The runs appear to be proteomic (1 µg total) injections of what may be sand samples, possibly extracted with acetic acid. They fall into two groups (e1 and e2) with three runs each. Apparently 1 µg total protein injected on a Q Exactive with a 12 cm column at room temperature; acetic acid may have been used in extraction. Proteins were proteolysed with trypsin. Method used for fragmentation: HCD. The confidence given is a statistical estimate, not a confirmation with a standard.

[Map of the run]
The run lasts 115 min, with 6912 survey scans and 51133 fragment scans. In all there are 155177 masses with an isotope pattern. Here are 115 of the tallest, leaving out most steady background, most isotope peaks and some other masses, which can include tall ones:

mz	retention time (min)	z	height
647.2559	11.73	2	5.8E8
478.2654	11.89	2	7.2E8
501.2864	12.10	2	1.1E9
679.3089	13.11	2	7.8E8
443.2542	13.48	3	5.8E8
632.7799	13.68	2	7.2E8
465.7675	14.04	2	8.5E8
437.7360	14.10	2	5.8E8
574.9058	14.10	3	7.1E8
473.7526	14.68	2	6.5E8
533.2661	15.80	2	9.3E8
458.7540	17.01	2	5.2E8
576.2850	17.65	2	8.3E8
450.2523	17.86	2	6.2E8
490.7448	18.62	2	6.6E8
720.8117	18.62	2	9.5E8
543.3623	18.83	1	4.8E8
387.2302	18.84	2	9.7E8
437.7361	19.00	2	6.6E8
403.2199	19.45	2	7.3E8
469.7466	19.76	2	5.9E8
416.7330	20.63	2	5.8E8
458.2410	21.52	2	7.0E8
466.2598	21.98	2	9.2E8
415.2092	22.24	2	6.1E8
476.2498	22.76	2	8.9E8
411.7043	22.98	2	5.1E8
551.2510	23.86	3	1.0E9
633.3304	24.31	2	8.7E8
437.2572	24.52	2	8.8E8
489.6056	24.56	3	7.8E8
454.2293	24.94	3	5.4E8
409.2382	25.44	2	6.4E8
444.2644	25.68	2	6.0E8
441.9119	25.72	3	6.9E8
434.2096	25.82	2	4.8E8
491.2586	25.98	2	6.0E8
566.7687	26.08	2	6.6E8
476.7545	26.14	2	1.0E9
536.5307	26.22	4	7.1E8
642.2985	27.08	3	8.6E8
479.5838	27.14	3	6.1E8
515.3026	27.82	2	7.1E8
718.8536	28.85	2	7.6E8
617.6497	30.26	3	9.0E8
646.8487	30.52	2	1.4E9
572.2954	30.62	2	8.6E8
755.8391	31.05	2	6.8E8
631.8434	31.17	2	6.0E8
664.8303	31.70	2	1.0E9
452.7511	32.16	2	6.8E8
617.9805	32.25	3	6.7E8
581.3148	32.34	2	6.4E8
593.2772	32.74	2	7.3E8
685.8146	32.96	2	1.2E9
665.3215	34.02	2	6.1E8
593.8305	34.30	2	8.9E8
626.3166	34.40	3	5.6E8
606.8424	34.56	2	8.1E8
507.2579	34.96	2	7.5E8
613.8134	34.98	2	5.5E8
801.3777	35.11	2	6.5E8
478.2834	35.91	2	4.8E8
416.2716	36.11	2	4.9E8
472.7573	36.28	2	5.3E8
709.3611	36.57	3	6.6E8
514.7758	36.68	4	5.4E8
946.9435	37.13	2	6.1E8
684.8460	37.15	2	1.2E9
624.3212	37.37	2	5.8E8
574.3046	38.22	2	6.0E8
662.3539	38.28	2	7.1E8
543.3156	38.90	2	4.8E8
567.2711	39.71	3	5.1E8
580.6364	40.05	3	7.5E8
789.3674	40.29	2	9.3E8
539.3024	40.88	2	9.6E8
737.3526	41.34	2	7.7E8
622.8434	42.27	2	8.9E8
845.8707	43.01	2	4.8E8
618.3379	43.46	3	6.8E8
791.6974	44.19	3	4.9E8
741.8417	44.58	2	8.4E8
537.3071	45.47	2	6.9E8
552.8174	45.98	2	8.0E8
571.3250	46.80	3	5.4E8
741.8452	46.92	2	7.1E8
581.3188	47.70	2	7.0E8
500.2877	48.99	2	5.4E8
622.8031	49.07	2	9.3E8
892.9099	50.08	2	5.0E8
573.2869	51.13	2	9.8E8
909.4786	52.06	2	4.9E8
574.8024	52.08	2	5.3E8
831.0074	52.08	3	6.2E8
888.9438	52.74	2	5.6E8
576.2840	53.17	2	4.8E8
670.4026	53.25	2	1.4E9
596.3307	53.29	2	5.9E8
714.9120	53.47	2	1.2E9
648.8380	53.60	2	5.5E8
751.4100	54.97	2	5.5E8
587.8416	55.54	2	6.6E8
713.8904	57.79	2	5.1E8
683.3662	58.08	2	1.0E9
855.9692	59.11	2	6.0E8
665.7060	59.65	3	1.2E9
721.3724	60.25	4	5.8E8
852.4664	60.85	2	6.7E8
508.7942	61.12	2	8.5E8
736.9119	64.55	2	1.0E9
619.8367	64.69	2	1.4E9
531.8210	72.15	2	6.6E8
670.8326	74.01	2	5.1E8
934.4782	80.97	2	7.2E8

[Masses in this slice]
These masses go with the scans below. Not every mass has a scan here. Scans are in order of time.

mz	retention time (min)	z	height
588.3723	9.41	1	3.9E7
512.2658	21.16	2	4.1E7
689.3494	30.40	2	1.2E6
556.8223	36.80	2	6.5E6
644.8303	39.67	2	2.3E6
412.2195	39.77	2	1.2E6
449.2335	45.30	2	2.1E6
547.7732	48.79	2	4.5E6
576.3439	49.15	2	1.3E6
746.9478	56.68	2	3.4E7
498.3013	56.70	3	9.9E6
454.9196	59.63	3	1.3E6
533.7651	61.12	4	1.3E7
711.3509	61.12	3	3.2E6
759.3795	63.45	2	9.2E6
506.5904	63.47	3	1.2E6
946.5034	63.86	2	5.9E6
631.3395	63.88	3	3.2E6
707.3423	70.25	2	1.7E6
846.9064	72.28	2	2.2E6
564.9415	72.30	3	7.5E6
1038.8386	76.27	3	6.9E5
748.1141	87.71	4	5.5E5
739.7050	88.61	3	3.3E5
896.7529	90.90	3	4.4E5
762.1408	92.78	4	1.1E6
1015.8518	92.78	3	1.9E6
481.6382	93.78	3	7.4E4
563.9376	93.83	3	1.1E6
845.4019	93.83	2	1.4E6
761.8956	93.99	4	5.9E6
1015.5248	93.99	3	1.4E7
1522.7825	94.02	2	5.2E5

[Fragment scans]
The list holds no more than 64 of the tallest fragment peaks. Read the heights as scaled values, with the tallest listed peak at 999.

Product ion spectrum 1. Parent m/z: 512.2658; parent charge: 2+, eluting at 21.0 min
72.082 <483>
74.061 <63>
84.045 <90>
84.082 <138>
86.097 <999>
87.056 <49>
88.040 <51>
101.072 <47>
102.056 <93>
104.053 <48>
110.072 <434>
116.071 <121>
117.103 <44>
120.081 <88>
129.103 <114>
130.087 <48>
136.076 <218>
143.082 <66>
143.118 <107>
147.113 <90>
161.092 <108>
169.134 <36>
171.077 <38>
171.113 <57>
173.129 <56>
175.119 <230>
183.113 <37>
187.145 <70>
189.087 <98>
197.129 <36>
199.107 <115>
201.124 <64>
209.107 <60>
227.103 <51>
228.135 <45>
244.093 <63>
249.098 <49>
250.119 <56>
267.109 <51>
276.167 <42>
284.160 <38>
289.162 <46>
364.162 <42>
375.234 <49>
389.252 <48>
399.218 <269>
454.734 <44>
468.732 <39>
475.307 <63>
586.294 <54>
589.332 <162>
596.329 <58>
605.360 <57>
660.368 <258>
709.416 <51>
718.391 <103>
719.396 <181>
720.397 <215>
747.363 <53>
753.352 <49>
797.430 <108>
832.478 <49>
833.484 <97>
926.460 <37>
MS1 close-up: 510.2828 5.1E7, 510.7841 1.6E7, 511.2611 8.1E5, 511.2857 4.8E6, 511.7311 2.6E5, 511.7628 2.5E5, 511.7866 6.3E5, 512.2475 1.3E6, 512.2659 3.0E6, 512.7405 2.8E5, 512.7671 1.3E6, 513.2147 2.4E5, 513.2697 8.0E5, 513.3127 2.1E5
Ion assignments: 74.061 -> Imm-T, 84.045 -> Imm-E-H2O, 86.097 -> Imm-L/I, 102.056 -> Imm-E, 110.072 -> Imm-H, 143.082 -> int AA, 175.119 -> y(1), 199.107 -> a(2), 227.103 -> b(2), 249.098 -> int EH-H2O, 267.109 -> int EH, 276.167 -> y(2), 364.162 -> b(3), 389.252 -> y(3), 399.218 -> y(7)(2+), 454.734 -> y(8)-H2O(2+), 589.332 -> y(5), 660.368 -> y(6), 797.430 -> y(7)
Assignment: PEHAAELTR (0.99)

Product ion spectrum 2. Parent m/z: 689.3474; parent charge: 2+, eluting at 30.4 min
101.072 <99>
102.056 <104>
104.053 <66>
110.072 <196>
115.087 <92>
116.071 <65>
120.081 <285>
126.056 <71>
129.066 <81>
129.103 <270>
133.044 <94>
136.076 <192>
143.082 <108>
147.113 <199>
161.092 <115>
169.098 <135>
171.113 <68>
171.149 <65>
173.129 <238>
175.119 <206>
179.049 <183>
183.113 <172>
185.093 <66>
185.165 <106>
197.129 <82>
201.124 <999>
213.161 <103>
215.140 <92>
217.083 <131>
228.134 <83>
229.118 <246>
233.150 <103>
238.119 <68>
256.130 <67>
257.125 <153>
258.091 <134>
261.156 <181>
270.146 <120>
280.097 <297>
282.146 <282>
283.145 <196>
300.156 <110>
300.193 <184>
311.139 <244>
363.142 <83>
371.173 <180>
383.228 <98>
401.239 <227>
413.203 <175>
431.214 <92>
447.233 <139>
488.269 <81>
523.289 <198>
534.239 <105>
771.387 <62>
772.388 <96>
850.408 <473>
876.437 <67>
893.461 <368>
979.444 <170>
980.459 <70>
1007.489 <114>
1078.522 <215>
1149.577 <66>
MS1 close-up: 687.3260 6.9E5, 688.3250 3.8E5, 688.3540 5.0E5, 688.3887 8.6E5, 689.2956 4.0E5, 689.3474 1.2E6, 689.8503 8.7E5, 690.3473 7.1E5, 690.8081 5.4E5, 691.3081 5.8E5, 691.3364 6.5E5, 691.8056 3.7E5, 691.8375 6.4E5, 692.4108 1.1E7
Ion assignments: 102.056 -> a(1), 129.103 -> y(1)-H2O, 133.044 -> Imm-C(cam), 136.076 -> Imm-Y, 147.113 -> y(1), 201.124 -> a(2), 229.118 -> b(2), 257.125 -> int AAN, 261.156 -> y(2), 282.146 -> b(3)-H2O, 300.156 -> b(3), 371.173 -> int PC[Carbamidomethyl]I, 447.233 -> y(7)(2+), 523.289 -> y(4), 534.239 -> int PC[Carbamidomethyl]IY, 876.437 -> y(7)-NH3, 893.461 -> y(7), 1007.489 -> y(8), 1149.577 -> y(10)
Assignment: EVAANPC[Carbamidomethyl]IYVNK (0.99)

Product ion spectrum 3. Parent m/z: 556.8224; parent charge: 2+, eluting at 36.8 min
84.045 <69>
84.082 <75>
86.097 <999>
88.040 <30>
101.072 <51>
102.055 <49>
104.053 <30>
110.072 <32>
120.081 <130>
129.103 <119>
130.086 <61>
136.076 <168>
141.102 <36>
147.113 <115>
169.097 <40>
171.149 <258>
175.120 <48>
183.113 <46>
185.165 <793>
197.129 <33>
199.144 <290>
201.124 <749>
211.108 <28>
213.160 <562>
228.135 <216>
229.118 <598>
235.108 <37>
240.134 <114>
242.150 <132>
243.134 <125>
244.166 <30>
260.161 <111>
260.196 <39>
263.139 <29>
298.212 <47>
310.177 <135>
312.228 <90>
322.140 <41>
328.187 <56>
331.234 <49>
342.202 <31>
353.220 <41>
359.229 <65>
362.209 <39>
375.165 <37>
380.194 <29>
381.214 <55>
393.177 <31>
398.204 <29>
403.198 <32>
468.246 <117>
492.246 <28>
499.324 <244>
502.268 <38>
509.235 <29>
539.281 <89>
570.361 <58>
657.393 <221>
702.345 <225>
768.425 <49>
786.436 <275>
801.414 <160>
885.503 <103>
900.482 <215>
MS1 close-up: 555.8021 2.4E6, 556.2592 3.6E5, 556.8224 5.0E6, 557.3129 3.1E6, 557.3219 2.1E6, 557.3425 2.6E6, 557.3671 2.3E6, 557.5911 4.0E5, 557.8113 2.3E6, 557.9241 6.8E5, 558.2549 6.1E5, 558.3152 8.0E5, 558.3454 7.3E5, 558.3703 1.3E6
Ion assignments: 84.082 -> Imm-K-NH3, 86.097 -> Imm-L/I, 129.103 -> y(1)-H2O, 130.086 -> y(1)-NH3, 136.076 -> Imm-Y, 147.113 -> y(1), 171.149 -> int VV-CO, 185.165 -> a(2), 199.144 -> int VV, 213.160 -> b(2), 235.108 -> int YA, 263.139 -> int VY, 298.212 -> int VVV, 310.177 -> y(2), 312.228 -> b(3), 322.140 -> int YAS, 362.209 -> int VVY, 381.214 -> y(3), 393.177 -> int YASA, 468.246 -> y(4), 539.281 -> y(5), 702.345 -> y(6), 801.414 -> y(7), 900.482 -> y(8)
Assignment: LVVVYASAYK (0.99)

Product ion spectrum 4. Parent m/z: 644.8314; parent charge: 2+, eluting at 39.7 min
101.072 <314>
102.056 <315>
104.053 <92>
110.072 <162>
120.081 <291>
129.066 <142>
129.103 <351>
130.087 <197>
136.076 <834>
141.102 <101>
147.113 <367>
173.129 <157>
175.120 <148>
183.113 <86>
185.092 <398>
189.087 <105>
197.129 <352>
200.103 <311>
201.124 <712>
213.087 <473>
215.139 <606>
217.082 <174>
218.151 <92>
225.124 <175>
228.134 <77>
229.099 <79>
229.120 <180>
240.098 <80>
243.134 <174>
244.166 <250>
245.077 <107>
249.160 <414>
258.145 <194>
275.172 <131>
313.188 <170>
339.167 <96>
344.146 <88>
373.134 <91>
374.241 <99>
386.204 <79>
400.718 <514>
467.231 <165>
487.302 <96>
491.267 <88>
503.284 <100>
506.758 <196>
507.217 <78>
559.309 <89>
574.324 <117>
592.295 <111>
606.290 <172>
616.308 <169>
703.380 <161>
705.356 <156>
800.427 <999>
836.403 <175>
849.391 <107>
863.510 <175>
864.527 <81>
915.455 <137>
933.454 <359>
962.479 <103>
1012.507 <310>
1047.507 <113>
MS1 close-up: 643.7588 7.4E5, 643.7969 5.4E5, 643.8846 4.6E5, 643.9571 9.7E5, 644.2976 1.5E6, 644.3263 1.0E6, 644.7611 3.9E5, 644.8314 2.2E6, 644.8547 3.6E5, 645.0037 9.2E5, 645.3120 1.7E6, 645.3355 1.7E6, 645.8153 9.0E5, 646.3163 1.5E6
Ion assignments: 101.072 -> Imm-Q, 102.056 -> Imm-E, 129.103 -> y(1)-H2O, 130.087 -> y(1)-NH3, 147.113 -> y(1), 201.124 -> a(2), 229.120 -> b(2), 258.145 -> y(2)-NH3, 275.172 -> y(2), 344.146 -> b(3), 374.241 -> y(3), 503.284 -> y(4), 574.324 -> y(5)
Assignment: DLDEQLAEVQK as its M+1 isotope (0.95)
Apparently also in the isolation window: YLPDPSEVVNR/2 at m/z 644.83, with 175.120 -> y(1), 487.302 -> y(4), 703.380 -> y(6), 800.427 -> y(7), 915.455 -> y(8), 1012.507 -> y(9)

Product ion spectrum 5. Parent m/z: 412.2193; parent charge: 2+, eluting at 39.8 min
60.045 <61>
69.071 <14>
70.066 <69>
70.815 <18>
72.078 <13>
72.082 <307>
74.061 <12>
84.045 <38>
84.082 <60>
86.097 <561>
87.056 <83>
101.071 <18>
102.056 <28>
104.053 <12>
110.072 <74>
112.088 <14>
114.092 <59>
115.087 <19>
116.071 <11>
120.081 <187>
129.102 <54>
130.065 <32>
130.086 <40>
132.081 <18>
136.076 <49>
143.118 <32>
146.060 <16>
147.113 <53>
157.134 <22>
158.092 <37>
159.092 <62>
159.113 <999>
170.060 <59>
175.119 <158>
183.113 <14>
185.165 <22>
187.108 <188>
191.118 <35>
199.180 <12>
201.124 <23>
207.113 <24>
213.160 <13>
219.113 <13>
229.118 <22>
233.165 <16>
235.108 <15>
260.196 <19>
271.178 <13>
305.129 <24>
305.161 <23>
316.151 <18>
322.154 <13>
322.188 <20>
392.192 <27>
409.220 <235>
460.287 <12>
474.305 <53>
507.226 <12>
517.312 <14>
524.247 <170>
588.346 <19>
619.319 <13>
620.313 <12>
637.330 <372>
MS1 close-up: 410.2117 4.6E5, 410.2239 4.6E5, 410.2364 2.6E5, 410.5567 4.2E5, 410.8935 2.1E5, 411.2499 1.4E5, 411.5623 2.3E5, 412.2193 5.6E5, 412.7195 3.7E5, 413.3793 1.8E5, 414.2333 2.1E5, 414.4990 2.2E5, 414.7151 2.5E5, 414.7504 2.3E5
Ion assignments: 60.045 -> Imm-S, 72.082 -> Imm-V, 86.097 -> Imm-L/I, 112.088 -> Imm-R-NH3, 136.076 -> Imm-Y, 158.092 -> y(1)-NH3, 159.113 -> a(2), 175.119 -> y(1), 183.113 -> int SI-H2O, 187.108 -> b(2), 201.124 -> int SI, 207.113 -> int YA-CO, 229.118 -> int ID, 235.108 -> int YA, 316.151 -> int SID, 392.192 -> y(3)-NH3, 409.220 -> y(3), 524.247 -> y(4), 619.319 -> y(5)-H2O, 637.330 -> y(5)
Assignment: VSIDYAR (0.45); or SVLDSFR (0.15)
More than one sequence is compatible with the scan.

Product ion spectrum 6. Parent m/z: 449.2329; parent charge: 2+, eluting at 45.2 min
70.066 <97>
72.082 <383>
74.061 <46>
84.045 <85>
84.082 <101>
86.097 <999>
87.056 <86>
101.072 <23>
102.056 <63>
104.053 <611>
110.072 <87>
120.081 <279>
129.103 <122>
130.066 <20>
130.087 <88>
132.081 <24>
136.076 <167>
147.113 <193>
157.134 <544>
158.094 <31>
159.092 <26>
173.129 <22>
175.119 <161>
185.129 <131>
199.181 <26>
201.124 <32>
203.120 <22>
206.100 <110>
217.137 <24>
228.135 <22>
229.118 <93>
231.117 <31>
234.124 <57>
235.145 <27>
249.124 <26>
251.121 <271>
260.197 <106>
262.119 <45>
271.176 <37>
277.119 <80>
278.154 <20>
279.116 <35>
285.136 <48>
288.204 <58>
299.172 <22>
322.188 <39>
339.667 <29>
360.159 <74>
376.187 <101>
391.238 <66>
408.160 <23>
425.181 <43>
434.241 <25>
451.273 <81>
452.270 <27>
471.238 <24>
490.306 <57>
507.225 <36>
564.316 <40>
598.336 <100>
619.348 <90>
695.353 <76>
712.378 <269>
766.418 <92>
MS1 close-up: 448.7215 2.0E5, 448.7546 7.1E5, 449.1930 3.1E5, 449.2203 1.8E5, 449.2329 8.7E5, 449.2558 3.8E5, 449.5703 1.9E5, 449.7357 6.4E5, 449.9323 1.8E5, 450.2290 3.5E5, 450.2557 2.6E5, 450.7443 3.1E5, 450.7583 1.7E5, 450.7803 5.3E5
Ion assignments: 72.082 -> Imm-V, 84.045 -> Imm-E-H2O, 84.082 -> Imm-K-NH3, 86.097 -> Imm-L/I, 102.056 -> Imm-E, 104.053 -> Imm-M, 120.081 -> Imm-F, 129.103 -> y(1)-H2O, 130.087 -> y(1)-NH3, 147.113 -> y(1), 201.124 -> int EV-CO, 203.120 -> int VM-CO, 229.118 -> int EV, 231.117 -> int VM, 249.124 -> int FE-CO, 251.121 -> a(2), 260.197 -> y(2), 277.119 -> int FE, 279.116 -> b(2), 360.159 -> int EVM, 376.187 -> int FEV, 391.238 -> y(3), 408.160 -> b(3), 490.306 -> y(4), 507.225 -> b(4), 619.348 -> y(5), 766.418 -> y(6)
Assignment: MFEVMIK (0.99)

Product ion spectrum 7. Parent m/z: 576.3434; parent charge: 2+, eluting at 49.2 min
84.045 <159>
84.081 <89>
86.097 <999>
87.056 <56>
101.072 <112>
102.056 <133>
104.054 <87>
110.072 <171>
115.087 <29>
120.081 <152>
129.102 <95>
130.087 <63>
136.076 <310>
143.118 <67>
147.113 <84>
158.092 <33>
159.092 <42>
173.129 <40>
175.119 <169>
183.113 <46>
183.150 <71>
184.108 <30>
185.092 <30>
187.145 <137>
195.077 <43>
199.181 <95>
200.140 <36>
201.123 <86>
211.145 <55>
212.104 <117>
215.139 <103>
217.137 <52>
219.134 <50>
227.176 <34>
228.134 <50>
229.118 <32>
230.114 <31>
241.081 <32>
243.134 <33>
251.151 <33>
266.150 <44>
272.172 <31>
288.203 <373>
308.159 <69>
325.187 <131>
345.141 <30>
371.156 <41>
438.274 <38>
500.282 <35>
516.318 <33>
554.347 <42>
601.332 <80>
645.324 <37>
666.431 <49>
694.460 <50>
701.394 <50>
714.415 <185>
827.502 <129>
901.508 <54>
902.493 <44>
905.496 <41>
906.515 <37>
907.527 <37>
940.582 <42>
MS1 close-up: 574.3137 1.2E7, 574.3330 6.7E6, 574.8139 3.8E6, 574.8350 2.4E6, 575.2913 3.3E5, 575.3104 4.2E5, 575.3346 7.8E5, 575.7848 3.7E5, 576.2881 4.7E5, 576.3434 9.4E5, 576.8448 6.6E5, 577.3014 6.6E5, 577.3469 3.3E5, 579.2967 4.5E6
Ion assignments: 86.097 -> Imm-L/I, 87.056 -> a(1), 158.092 -> y(1)-NH3, 175.119 -> y(1), 183.150 -> int PL-CO, 184.108 -> a(2), 187.145 -> int IT-CO, 195.077 -> b(2)-NH3, 199.181 -> int LI-CO, 201.123 -> int DL-CO, 211.145 -> int PL, 212.104 -> b(2), 215.139 -> int IT, 227.176 -> int LI, 229.118 -> int DL, 288.203 -> y(2), 308.159 -> b(3)-NH3, 325.187 -> b(3), 438.274 -> b(4), 500.282 -> y(4), 601.332 -> y(5), 714.415 -> y(6), 827.502 -> y(7), 940.582 -> y(8)
Assignment: NPLIITPDLR (0.99)

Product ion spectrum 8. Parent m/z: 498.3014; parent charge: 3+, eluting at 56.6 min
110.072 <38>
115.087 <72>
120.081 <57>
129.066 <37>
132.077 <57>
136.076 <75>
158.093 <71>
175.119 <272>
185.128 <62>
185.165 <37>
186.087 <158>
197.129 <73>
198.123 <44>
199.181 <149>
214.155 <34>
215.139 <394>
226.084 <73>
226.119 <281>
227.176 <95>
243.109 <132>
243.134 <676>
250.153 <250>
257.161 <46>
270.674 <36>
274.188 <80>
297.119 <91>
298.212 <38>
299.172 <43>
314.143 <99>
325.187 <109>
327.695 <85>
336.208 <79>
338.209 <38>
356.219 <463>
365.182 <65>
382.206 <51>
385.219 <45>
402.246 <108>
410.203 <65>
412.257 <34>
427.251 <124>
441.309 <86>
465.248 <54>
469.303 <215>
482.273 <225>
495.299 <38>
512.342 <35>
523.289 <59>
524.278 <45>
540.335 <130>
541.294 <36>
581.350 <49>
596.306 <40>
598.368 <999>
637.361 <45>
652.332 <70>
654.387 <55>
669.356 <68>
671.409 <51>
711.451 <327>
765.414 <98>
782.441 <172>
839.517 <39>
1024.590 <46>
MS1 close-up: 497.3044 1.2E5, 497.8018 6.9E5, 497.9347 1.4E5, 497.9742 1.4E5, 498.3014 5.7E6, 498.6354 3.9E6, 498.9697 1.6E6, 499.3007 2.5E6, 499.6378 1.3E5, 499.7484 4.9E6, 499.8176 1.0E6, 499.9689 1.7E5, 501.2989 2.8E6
Ion assignments: 158.093 -> y(1)-NH3, 175.119 -> y(1), 185.128 -> int IA, 186.087 -> int AN, 197.129 -> int VP, 198.123 -> int PQ-CO, 199.181 -> int LI-CO, 215.139 -> a(2), 226.119 -> int PQ, 227.176 -> int LI, 243.109 -> int NQ, 243.134 -> b(2), 250.153 -> y(4)(2+), 257.161 -> y(2)-NH3, 274.188 -> y(2), 298.212 -> int LIA, 299.172 -> int IAN, 325.187 -> int VPQ, 338.209 -> b(3)-H2O, 356.219 -> b(3), 385.219 -> y(3)-NH3, 402.246 -> y(3), 412.257 -> int LIAN, 441.309 -> a(4), 469.303 -> b(4), 482.273 -> y(4)-NH3, 512.342 -> a(5), 540.335 -> b(5), 598.368 -> y(5), 637.361 -> b(6)-NH3, 654.387 -> b(6), 711.451 -> y(6), 765.414 -> b(7)-NH3, 782.441 -> b(7), 839.517 -> y(7), 1024.590 -> y(9)
Assignment: LELIANQIVPQVR (0.99)

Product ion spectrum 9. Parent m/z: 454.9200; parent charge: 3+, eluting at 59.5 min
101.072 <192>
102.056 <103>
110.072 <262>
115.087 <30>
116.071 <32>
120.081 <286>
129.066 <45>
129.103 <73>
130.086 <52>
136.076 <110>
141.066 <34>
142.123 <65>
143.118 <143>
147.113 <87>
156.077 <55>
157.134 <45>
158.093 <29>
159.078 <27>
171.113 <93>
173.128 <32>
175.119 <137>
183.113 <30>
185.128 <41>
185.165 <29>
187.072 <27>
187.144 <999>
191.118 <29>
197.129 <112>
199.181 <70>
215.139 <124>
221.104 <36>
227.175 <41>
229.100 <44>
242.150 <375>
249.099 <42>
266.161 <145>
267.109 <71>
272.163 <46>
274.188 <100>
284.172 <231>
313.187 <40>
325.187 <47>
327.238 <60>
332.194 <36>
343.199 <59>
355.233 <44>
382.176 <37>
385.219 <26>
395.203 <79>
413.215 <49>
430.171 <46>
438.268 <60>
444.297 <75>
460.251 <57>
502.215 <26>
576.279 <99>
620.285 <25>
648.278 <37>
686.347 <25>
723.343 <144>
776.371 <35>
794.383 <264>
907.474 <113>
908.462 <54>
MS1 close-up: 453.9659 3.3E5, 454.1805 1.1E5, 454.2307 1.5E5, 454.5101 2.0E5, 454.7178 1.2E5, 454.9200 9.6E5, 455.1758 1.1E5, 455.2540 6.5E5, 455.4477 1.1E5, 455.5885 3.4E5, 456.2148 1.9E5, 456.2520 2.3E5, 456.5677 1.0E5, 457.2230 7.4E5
Ion assignments: 101.072 -> int GA-CO, 102.056 -> Imm-E, 110.072 -> Imm-H, 120.081 -> Imm-F, 129.066 -> int GA, 129.103 -> y(1)-H2O, 130.086 -> y(1)-NH3, 136.076 -> Imm-Y, 143.118 -> int LG-CO, 147.113 -> y(1), 157.134 -> int AL-CO, 171.113 -> int LG, 185.128 -> int AL, 187.144 -> a(2), 197.129 -> b(2)-H2O, 199.181 -> int LI-CO, 215.139 -> b(2), 227.175 -> int LI, 242.150 -> int LGA, 249.099 -> int EH-H2O, 266.161 -> y(2)-H2O, 267.109 -> int EH, 272.163 -> b(3), 284.172 -> y(2), 325.187 -> b(4)-H2O, 343.199 -> b(4), 355.233 -> int LGAL, 382.176 -> int AFY, 395.203 -> y(3)-H2O, 413.215 -> y(3), 430.171 -> int YEH, 438.268 -> b(5)-H2O, 576.279 -> y(4), 723.343 -> y(5), 776.371 -> y(6)-H2O, 794.383 -> y(6), 907.474 -> y(7)
Assignment: TLGALIAFYEHK (0.99)

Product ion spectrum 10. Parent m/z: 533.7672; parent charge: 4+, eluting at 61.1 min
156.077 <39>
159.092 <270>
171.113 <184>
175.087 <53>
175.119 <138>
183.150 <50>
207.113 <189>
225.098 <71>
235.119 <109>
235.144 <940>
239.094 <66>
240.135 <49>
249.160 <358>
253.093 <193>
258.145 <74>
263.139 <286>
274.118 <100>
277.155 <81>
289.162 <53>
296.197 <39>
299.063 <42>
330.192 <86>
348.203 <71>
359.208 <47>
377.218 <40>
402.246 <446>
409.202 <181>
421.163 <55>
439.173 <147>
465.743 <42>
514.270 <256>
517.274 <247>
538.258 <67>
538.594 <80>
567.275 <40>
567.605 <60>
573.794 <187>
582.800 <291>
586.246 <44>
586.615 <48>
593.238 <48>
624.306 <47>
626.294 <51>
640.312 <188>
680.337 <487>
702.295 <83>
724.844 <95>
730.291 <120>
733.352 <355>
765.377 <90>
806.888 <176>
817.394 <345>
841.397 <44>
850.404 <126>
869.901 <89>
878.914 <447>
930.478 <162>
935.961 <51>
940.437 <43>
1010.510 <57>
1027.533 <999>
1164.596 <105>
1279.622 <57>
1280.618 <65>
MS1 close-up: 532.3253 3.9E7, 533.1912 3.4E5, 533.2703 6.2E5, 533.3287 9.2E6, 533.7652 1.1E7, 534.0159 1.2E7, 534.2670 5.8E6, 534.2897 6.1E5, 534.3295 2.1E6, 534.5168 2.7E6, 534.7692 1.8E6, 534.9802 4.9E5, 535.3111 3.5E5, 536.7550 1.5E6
Ion assignments: 159.092 -> Imm-W, 171.113 -> int LG, 175.119 -> y(1), 225.098 -> int DH-CO, 235.119 -> int HP, 235.144 -> a(2), 240.135 -> int LGS-H2O, 249.160 -> int YL-CO, 253.093 -> int DH, 258.145 -> int LGS, 263.139 -> b(2), 277.155 -> int YL, 289.162 -> y(2), 348.203 -> int HPL, 402.246 -> y(3), 409.202 -> y(6)(2+), 439.173 -> int WDH, 465.743 -> y(7)(2+), 514.270 -> y(8)(2+), 517.274 -> y(4), 538.258 -> y(12)(3+), 538.594 -> y(12)(3+) M+1, 567.275 -> y(13)(3+), 567.605 -> y(13)(3+) M+1, 573.794 -> y(9)-H2O(2+), 582.800 -> y(9)(2+), 586.246 -> int FWDH, 626.294 -> int PLHYD, 640.312 -> y(10)(2+), 680.337 -> y(5), 724.844 -> y(11)-NH3(2+), 733.352 -> y(11)(2+), 806.888 -> y(12)(2+), 817.394 -> y(6), 841.397 -> y(13)-H2O(2+), 850.404 -> y(13)(2+), 869.901 -> y(14)-H2O(2+), 878.914 -> y(14)(2+), 930.478 -> y(7), 1010.510 -> y(8)-NH3, 1027.533 -> y(8), 1164.596 -> y(9), 1279.622 -> y(10), 1280.618 -> y(10) M+1
Assignment: VYLGSFWDHPLHYDLNR (0.99)

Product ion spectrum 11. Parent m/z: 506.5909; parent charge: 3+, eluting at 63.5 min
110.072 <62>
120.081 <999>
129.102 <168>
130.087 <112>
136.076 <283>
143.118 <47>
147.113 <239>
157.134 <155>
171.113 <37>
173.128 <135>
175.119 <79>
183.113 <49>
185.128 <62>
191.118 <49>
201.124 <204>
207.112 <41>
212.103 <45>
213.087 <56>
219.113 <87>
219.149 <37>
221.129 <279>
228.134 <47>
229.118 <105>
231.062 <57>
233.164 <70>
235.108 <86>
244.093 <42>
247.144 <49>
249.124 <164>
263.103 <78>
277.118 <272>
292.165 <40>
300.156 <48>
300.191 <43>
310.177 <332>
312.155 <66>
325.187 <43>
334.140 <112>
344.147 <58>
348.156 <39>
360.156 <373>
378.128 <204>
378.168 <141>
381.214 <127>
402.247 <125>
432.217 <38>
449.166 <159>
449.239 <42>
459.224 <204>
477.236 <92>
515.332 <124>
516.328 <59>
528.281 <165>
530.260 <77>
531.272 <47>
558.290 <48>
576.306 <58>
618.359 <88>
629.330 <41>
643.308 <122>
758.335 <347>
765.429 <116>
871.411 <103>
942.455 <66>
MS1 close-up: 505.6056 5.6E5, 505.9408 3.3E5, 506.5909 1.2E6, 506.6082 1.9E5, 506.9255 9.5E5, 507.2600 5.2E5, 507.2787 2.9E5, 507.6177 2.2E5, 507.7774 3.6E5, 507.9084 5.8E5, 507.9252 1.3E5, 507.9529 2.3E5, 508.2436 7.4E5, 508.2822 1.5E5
Ion assignments: 120.081 -> Imm-F, 129.102 -> y(1)-H2O, 130.087 -> y(1)-NH3, 136.076 -> Imm-Y, 143.118 -> int VA-CO, 147.113 -> y(1), 157.134 -> int AL-CO, 171.113 -> int VA, 173.128 -> int TV-CO, 183.113 -> int TV-H2O, 185.128 -> int AL, 191.118 -> int FA-CO, 201.124 -> int TV, 207.112 -> int AY-CO, 219.113 -> int FA, 229.118 -> int LD, 231.062 -> int DD, 235.108 -> int AY, 249.124 -> a(2), 263.103 -> int DF, 277.118 -> b(2), 292.165 -> y(2)-H2O, 300.156 -> int ALD, 300.191 -> int TVV, 310.177 -> y(2), 334.140 -> int DFA, 344.147 -> int LDD, 360.156 -> b(3)-H2O, 378.128 -> int DDF, 378.168 -> b(3), 381.214 -> y(3), 449.166 -> int DDFA, 449.239 -> a(4), 459.224 -> b(4)-H2O, 477.236 -> b(4), 528.281 -> y(4), 558.290 -> b(5)-H2O, 576.306 -> b(5), 629.330 -> b(6)-H2O, 643.308 -> y(5), 758.335 -> y(6), 942.455 -> y(8)
Assignment: FETVVALDDFAYK (0.99)

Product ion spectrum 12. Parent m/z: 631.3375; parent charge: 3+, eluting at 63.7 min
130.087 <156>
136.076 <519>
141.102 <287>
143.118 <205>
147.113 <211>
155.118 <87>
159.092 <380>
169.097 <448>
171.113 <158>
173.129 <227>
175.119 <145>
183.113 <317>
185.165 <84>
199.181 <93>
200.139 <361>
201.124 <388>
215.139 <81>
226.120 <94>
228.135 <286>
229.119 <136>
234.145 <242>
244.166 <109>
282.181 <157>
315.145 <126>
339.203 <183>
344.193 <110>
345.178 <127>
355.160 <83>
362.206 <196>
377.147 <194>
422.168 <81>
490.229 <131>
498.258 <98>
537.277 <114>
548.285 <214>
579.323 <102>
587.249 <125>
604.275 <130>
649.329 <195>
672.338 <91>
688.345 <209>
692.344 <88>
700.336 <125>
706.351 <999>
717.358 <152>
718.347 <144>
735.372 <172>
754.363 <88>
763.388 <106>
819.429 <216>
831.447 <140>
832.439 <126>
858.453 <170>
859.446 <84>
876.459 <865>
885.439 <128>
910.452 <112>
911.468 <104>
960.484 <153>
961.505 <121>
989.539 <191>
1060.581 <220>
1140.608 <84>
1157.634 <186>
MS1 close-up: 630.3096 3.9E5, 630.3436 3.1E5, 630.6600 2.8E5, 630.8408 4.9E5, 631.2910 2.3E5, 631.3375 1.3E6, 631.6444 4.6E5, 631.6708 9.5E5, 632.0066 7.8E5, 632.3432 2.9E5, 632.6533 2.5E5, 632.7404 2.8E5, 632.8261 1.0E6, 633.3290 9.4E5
Ion assignments: 130.087 -> y(1)-NH3, 136.076 -> Imm-Y, 141.102 -> int PA-CO, 143.118 -> int IG-CO, 147.113 -> y(1), 159.092 -> Imm-W, 169.097 -> int PA, 171.113 -> int IG, 173.129 -> int SI-CO, 183.113 -> int SI-H2O, 200.139 -> a(2), 201.124 -> int SI, 228.135 -> b(2), 234.145 -> y(2), 282.181 -> int IPA, 315.145 -> int WQ, 339.203 -> int PAIG, 344.193 -> y(3)-H2O, 345.178 -> y(3)-NH3, 355.160 -> b(4)-NH3, 362.206 -> y(3), 422.168 -> int NSGY, 548.285 -> y(4), 579.323 -> y(11)(2+), 604.275 -> b(6)-H2O, 649.329 -> y(5), 688.345 -> y(6)-H2O, 706.351 -> y(6), 717.358 -> b(7)-H2O, 718.347 -> b(7)-NH3, 735.372 -> b(7), 819.429 -> y(7), 858.453 -> y(8)-H2O, 859.446 -> y(8)-NH3, 876.459 -> y(8), 885.439 -> b(9)-H2O, 989.539 -> y(9), 1060.581 -> y(10), 1140.608 -> y(11)-NH3, 1157.634 -> y(11)
Assignment: LNSGYSIPAIGLGTWQSK (0.99)

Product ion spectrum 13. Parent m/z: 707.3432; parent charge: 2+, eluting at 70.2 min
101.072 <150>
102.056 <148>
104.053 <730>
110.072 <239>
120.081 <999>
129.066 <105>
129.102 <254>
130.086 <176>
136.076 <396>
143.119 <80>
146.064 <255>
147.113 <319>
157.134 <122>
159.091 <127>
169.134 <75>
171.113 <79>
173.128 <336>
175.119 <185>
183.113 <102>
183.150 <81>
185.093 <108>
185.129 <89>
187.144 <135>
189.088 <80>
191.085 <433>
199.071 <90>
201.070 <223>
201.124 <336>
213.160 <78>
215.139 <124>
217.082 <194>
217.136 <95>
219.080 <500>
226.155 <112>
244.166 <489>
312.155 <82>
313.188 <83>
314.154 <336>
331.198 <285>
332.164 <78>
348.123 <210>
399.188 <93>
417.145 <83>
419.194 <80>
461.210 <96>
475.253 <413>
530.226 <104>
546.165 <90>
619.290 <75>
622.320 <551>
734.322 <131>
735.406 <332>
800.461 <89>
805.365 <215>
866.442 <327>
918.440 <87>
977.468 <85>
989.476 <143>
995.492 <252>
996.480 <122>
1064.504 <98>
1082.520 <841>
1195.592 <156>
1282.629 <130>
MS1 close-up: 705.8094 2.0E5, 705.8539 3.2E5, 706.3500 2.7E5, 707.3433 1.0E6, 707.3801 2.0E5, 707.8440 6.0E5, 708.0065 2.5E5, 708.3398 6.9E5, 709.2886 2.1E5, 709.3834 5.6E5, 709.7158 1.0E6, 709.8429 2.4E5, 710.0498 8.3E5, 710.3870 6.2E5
Ion assignments: 102.056 -> Imm-E, 104.053 -> Imm-M, 120.081 -> Imm-F, 129.102 -> y(1)-H2O, 130.086 -> y(1)-NH3, 147.113 -> y(1), 173.128 -> int SI-CO, 183.113 -> int SI-H2O, 185.093 -> int SP, 189.088 -> int SE-CO, 191.085 -> a(2), 199.071 -> int SE-H2O, 201.070 -> b(2)-H2O, 201.124 -> int SI, 217.082 -> int SE, 219.080 -> b(2), 226.155 -> y(2)-H2O, 244.166 -> y(2), 313.188 -> y(3)-H2O, 314.154 -> b(3)-H2O, 331.198 -> y(3), 332.164 -> b(3), 348.123 -> int SEM, 419.194 -> b(4), 461.210 -> int ISEM, 475.253 -> y(5), 530.226 -> b(5)-H2O, 622.320 -> y(6), 735.406 -> y(7), 866.442 -> y(8), 977.468 -> y(9)-H2O, 995.492 -> y(9), 1064.504 -> y(10)-H2O, 1082.520 -> y(10), 1282.629 -> y(12)
Assignment: MSISEMLFGSSPK (0.99)

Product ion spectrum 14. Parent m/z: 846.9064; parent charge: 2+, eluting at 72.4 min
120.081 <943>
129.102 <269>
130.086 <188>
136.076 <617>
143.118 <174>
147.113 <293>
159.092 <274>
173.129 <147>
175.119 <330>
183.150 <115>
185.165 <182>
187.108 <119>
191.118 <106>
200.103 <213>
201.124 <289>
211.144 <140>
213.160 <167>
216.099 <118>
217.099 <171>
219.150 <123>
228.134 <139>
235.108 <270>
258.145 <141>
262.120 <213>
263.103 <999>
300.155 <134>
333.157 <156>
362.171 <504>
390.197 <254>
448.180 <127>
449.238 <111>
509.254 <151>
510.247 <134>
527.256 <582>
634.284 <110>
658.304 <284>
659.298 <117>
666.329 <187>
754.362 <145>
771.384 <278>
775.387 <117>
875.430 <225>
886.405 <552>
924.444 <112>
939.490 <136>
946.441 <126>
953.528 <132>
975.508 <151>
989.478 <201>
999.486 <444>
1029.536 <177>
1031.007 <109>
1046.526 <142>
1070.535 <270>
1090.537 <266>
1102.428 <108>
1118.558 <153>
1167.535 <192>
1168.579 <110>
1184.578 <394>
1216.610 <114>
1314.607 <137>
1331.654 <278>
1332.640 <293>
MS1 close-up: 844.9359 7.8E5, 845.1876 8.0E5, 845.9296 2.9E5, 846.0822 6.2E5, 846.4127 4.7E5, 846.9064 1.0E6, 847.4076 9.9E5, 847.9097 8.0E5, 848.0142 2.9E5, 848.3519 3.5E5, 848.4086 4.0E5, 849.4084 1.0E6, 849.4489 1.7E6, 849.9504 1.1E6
Ion assignments: 120.081 -> Imm-F, 129.102 -> y(1)-H2O, 130.086 -> y(1)-NH3, 147.113 -> y(1), 235.108 -> a(2), 258.145 -> y(2)-H2O, 262.120 -> int FN, 263.103 -> b(2), 300.155 -> int ALD, 333.157 -> int FNA, 362.171 -> b(3), 390.197 -> y(3), 509.254 -> y(4)-H2O, 527.256 -> y(4), 658.304 -> y(5), 666.329 -> y(11)(2+), 754.362 -> y(6)-NH3, 771.384 -> y(6), 886.405 -> y(7), 999.486 -> y(8), 1070.535 -> y(9), 1167.535 -> y(10)-NH3, 1184.578 -> y(10), 1314.607 -> y(11)-NH3, 1331.654 -> y(11)
Assignment: FDVFNALDLMHNEK (0.99)

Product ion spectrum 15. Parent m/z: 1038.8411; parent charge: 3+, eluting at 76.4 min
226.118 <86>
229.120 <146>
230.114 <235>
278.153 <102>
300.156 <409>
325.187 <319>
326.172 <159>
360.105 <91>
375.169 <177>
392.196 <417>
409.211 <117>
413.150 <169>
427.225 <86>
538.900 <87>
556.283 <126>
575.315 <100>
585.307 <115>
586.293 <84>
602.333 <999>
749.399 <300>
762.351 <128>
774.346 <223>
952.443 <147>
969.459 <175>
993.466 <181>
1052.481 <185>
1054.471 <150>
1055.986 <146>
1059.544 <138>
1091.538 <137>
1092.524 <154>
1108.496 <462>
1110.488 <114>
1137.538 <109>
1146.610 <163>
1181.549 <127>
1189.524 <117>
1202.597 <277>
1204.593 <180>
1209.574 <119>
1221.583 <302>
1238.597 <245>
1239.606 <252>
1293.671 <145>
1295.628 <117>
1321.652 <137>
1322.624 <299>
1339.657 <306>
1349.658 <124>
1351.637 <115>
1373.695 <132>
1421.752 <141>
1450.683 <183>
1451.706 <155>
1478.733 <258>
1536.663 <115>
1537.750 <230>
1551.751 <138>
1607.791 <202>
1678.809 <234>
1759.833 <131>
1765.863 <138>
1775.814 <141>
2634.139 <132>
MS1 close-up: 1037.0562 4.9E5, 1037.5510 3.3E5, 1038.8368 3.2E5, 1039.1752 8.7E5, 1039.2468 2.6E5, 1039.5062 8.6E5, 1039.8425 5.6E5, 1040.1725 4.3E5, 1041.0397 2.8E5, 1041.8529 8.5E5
Ion assignments: 229.120 -> int ID, 230.114 -> int TQ, 278.153 -> y(2), 300.156 -> b(3), 325.187 -> int PIN, 326.172 -> int PDI, 360.105 -> int DDE, 375.169 -> y(3)-NH3, 392.196 -> y(3), 585.307 -> y(5)-NH3, 602.333 -> y(5), 749.399 -> y(6), 993.466 -> y(8), 1091.538 -> b(10), 1108.496 -> y(9), 1221.583 -> y(10), 1238.597 -> b(11), 1239.606 -> b(11) M+1, 1321.652 -> b(12)-H2O, 1322.624 -> b(12)-NH3, 1339.657 -> b(12), 1349.658 -> y(11), 1450.683 -> y(12), 1551.751 -> b(14), 1678.809 -> y(14), 1765.863 -> b(16)
Assignment: AIDAPMIHNQFTPDITQLDDEFPINMK (0.99)

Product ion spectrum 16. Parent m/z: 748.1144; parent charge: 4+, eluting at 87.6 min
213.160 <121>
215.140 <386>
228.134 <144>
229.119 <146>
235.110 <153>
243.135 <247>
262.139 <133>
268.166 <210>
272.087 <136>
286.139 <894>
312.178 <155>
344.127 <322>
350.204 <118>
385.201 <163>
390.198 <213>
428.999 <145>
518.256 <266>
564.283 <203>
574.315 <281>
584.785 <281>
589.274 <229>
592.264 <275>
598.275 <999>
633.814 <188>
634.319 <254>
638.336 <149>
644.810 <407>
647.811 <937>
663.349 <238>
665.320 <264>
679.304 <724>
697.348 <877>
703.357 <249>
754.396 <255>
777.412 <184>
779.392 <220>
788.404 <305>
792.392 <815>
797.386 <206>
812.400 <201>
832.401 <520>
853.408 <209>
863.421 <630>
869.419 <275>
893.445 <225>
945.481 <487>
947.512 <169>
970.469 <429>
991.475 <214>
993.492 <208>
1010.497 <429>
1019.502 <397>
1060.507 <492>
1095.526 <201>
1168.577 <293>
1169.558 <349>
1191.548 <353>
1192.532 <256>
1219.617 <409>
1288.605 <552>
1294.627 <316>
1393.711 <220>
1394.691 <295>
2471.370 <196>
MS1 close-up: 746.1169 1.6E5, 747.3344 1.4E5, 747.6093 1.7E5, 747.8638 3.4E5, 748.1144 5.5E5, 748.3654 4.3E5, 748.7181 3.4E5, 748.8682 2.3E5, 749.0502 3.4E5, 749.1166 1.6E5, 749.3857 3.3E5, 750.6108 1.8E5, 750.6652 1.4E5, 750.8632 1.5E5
Ion assignments: nothing assigned
Assignment: not identified

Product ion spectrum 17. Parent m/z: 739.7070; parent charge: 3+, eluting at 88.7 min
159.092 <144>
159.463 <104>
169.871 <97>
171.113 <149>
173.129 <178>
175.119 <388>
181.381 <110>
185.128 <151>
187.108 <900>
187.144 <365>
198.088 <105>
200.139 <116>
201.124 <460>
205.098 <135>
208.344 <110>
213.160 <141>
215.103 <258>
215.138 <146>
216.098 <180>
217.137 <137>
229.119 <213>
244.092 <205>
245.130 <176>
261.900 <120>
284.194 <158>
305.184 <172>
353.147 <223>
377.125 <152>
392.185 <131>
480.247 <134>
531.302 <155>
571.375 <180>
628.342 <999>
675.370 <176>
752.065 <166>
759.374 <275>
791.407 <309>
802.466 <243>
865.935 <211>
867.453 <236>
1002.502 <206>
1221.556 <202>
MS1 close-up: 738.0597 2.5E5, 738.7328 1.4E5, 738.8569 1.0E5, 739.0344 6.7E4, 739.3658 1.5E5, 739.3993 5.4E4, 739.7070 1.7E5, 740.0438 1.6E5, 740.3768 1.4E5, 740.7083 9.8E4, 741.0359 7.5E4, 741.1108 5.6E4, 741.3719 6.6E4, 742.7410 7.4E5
Ion assignments: nothing assigned
Assignment: no confident match

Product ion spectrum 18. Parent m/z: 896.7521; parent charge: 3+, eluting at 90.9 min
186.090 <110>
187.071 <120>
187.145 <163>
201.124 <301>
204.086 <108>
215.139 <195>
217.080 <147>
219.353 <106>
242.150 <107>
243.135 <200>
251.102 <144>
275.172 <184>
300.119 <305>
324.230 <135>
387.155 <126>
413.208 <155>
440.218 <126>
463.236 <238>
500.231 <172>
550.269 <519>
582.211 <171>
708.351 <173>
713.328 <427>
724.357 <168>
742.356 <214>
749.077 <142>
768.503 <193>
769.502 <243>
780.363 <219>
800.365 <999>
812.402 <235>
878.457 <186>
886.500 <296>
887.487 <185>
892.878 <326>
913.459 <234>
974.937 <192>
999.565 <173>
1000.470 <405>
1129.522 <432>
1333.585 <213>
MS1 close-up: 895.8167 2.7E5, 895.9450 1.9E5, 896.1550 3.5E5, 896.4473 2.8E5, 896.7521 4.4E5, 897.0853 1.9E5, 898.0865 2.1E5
Ion assignments: 187.071 -> b(2), 201.124 -> int SI, 215.139 -> int LE-CO, 243.135 -> int LE, 251.102 -> int YS, 275.172 -> y(2), 300.119 -> int PSD, 387.155 -> int SPSD, 463.236 -> y(4), 550.269 -> y(5), 582.211 -> b(5)-H2O, 713.328 -> y(6), 800.365 -> y(7), 913.459 -> y(8), 1000.470 -> y(9), 1129.522 -> y(10), 1333.585 -> b(12)
Assignment: EGYSYFSISPSDLLESLSYSGMQK (0.90)

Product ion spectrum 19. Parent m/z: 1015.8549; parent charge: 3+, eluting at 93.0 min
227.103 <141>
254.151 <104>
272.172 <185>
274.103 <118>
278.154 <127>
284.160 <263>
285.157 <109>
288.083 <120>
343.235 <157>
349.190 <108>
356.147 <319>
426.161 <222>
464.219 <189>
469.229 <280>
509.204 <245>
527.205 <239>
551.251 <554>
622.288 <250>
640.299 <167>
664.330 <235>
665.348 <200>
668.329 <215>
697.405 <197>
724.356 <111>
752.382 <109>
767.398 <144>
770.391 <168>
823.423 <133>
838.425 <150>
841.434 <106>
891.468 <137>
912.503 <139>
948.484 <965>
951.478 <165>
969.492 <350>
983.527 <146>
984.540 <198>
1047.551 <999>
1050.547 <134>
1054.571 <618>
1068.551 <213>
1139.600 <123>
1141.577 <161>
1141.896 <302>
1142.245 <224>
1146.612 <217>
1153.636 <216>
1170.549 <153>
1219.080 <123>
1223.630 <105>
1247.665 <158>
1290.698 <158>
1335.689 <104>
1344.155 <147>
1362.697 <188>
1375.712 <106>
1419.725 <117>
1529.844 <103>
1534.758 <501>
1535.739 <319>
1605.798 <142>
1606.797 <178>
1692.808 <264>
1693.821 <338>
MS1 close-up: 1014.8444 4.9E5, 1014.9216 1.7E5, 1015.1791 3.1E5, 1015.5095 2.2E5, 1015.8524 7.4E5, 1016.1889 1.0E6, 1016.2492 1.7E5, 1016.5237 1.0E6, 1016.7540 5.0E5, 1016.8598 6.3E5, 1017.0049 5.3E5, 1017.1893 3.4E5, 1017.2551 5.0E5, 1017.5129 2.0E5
Ion assignments: 227.103 -> int PE, 274.103 -> int SAN[Deamidated], 278.154 -> y(2), 284.160 -> b(3)-H2O, 285.157 -> int GNL, 288.083 -> int N[Deamidated]GD, 349.190 -> y(3), 356.147 -> int PEE, 464.219 -> y(4), 469.229 -> int PEEI, 551.251 -> y(5), 664.330 -> y(6), 668.329 -> int PEEIAQ, 752.382 -> b(7)-H2O, 770.391 -> b(7), 823.423 -> b(8)-H2O, 841.434 -> b(8), 891.468 -> y(8), 948.484 -> y(9), 951.478 -> b(9)-H2O, 969.492 -> b(9), 1047.551 -> y(10), 1050.547 -> b(10)-H2O, 1068.551 -> b(10), 1139.600 -> b(11), 1146.612 -> y(11), 1223.630 -> b(12)-NH3, 1247.665 -> y(12), 1362.697 -> y(13), 1419.725 -> y(14), 1534.758 -> y(15), 1605.798 -> y(16), 1606.797 -> y(16) M+1, 1692.808 -> y(17), 1693.821 -> y(17) M+1
Assignment: VTTPEEIAQVATISAN[Deamidated]GDTVVGNLISDAMK (0.95)

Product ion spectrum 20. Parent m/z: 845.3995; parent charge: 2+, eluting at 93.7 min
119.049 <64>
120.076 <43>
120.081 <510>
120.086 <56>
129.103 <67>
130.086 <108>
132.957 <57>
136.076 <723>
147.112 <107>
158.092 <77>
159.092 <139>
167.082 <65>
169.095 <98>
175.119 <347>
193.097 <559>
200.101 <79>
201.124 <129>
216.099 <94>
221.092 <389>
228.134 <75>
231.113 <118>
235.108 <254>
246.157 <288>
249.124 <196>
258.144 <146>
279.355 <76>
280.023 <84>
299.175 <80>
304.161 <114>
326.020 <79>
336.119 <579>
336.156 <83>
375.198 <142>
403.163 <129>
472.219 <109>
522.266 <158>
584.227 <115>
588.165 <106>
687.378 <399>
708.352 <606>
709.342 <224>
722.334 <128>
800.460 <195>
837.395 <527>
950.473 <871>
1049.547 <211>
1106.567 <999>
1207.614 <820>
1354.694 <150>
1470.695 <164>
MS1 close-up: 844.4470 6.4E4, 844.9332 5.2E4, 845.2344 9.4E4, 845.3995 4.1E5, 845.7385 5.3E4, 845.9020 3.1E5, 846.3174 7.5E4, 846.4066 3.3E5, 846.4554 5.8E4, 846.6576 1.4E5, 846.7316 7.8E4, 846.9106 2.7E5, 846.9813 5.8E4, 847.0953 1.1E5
Ion assignments: 120.081 -> Imm-F, 136.076 -> Imm-Y, 158.092 -> y(1)-NH3, 159.092 -> Imm-W, 175.119 -> y(1), 193.097 -> a(2), 221.092 -> b(2), 231.113 -> int FT-H2O, 249.124 -> int FT, 258.144 -> int TGV, 304.161 -> y(2), 336.119 -> b(3), 375.198 -> y(3), 522.266 -> y(4), 584.227 -> b(5), 708.352 -> y(5), 837.395 -> y(6), 950.473 -> y(7), 1049.547 -> y(8), 1106.567 -> y(9), 1207.614 -> y(10), 1354.694 -> y(11)
Assignment: GYDFTGVLEWFAER (0.99)

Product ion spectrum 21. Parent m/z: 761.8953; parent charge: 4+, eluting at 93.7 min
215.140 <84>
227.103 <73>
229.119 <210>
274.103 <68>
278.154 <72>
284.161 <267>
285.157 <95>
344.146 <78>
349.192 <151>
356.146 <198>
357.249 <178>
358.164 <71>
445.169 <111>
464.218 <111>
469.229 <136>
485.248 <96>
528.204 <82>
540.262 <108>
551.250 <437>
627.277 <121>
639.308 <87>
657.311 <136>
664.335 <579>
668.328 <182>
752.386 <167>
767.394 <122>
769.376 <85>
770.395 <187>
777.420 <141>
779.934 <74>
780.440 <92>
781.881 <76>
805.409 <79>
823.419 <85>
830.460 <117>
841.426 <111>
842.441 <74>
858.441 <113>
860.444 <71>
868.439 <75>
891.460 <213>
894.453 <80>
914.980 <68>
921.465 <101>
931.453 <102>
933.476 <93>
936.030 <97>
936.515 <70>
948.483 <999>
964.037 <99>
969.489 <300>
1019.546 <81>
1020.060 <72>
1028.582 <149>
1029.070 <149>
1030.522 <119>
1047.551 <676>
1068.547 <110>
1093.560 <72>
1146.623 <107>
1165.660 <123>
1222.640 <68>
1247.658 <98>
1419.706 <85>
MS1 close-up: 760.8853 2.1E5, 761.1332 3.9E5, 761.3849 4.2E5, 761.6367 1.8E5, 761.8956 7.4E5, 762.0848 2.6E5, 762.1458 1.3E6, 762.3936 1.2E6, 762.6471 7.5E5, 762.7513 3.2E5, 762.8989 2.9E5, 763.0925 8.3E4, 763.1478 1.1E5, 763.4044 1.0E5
Compared with scan 19, the neutral mass is about 0.99 Da lighter. The peaks in common include that scan's y(5), y(6), y(8), y(9), y(10), y(11), y(12) and y(14).
Ion assignments: 215.140 -> int TI, 227.103 -> int PE, 274.103 -> int GDT, 278.154 -> y(2), 284.161 -> b(3)-H2O, 285.157 -> int GNL, 349.192 -> y(3), 356.146 -> int PEE, 464.218 -> y(4), 469.229 -> int PEEI, 551.250 -> y(5), 657.311 -> b(6), 664.335 -> y(6), 668.328 -> int PEEIAQ, 752.386 -> b(7)-H2O, 770.395 -> b(7), 777.420 -> y(7), 823.419 -> b(8)-H2O, 841.426 -> b(8), 891.460 -> y(8), 894.453 -> y(18)-NH3(2+), 931.453 -> y(9)-NH3, 948.483 -> y(9), 969.489 -> b(9), 1030.522 -> y(10)-NH3, 1047.551 -> y(10), 1093.560 -> y(22)-H2O(2+), 1146.623 -> y(11), 1222.640 -> b(12)-H2O, 1247.658 -> y(12), 1419.706 -> y(14)
Assignment: VTTPEEIAQVATISANGDTVVGNLISDAMK (0.99)

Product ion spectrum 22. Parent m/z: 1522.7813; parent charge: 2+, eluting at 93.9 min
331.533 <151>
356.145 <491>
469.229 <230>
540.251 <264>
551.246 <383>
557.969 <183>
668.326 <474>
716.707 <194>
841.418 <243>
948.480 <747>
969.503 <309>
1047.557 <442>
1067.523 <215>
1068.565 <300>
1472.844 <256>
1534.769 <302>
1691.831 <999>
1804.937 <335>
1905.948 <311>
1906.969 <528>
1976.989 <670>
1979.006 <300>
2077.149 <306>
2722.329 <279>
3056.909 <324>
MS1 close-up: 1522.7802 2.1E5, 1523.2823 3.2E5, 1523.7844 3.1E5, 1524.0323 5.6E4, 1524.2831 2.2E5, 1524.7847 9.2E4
Same neutral mass as scan 21, in a different charge state and at about the same time. The peaks in common include that scan's b(8), b(9), y(5), y(9) and y(10).
Ion assignments: 356.145 -> int PEE, 469.229 -> int PEEI, 551.246 -> y(5), 668.326 -> int PEEIAQ, 841.418 -> b(8), 948.480 -> y(9), 969.503 -> b(9), 1047.557 -> y(10), 1068.565 -> b(10), 1691.831 -> y(17), 1804.937 -> y(18), 1905.948 -> y(19), 1976.989 -> y(20)
Assignment: VTTPEEIAQVATISANGDTVVGNLISDAMK (0.90)

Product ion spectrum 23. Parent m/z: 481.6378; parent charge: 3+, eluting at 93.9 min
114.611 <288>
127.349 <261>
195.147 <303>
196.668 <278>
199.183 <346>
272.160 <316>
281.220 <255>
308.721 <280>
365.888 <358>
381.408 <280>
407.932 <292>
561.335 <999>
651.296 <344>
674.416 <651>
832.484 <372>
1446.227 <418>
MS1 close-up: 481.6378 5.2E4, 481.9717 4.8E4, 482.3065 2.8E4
Ion assignments: 199.183 -> a(2), 272.160 -> int LSA, 561.335 -> y(5), 674.416 -> y(6), 832.484 -> y(8)
Assignment: ILSALLSAISSIVR (0.60)

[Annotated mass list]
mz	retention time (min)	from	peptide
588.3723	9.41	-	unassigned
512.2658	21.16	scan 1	PEHAAELTR
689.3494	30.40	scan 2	EVAANPC[Carbamidomethyl]IYVNK
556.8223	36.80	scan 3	LVVVYASAYK
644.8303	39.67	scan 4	DLDEQLAEVQK as its M+1 isotope
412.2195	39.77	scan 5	VSIDYAR (only a guess)
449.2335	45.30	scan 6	MFEVMIK
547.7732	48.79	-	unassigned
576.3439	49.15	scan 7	NPLIITPDLR
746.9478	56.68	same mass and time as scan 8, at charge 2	LELIANQIVPQVR
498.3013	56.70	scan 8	LELIANQIVPQVR
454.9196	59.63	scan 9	TLGALIAFYEHK
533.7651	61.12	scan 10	VYLGSFWDHPLHYDLNR
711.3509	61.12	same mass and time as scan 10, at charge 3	VYLGSFWDHPLHYDLNR
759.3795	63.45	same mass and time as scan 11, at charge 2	FETVVALDDFAYK
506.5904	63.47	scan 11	FETVVALDDFAYK
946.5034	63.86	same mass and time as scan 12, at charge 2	LNSGYSIPAIGLGTWQSK
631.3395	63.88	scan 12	LNSGYSIPAIGLGTWQSK
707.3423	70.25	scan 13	MSISEMLFGSSPK
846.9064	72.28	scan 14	FDVFNALDLMHNEK
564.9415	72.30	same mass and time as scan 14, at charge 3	FDVFNALDLMHNEK
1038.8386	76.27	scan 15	AIDAPMIHNQFTPDITQLDDEFPINMK
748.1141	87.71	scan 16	unassigned
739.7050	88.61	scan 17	unassigned
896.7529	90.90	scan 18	EGYSYFSISPSDLLESLSYSGMQK
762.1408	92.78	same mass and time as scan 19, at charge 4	VTTPEEIAQVATISAN[Deamidated]GDTVVGNLISDAMK
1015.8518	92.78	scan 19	VTTPEEIAQVATISAN[Deamidated]GDTVVGNLISDAMK
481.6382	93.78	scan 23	ILSALLSAISSIVR (uncertain)
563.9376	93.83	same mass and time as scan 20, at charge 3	GYDFTGVLEWFAER
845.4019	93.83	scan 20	GYDFTGVLEWFAER
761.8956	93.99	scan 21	VTTPEEIAQVATISANGDTVVGNLISDAMK
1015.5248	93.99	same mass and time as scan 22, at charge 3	VTTPEEIAQVATISANGDTVVGNLISDAMK
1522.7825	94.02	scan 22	VTTPEEIAQVATISANGDTVVGNLISDAMK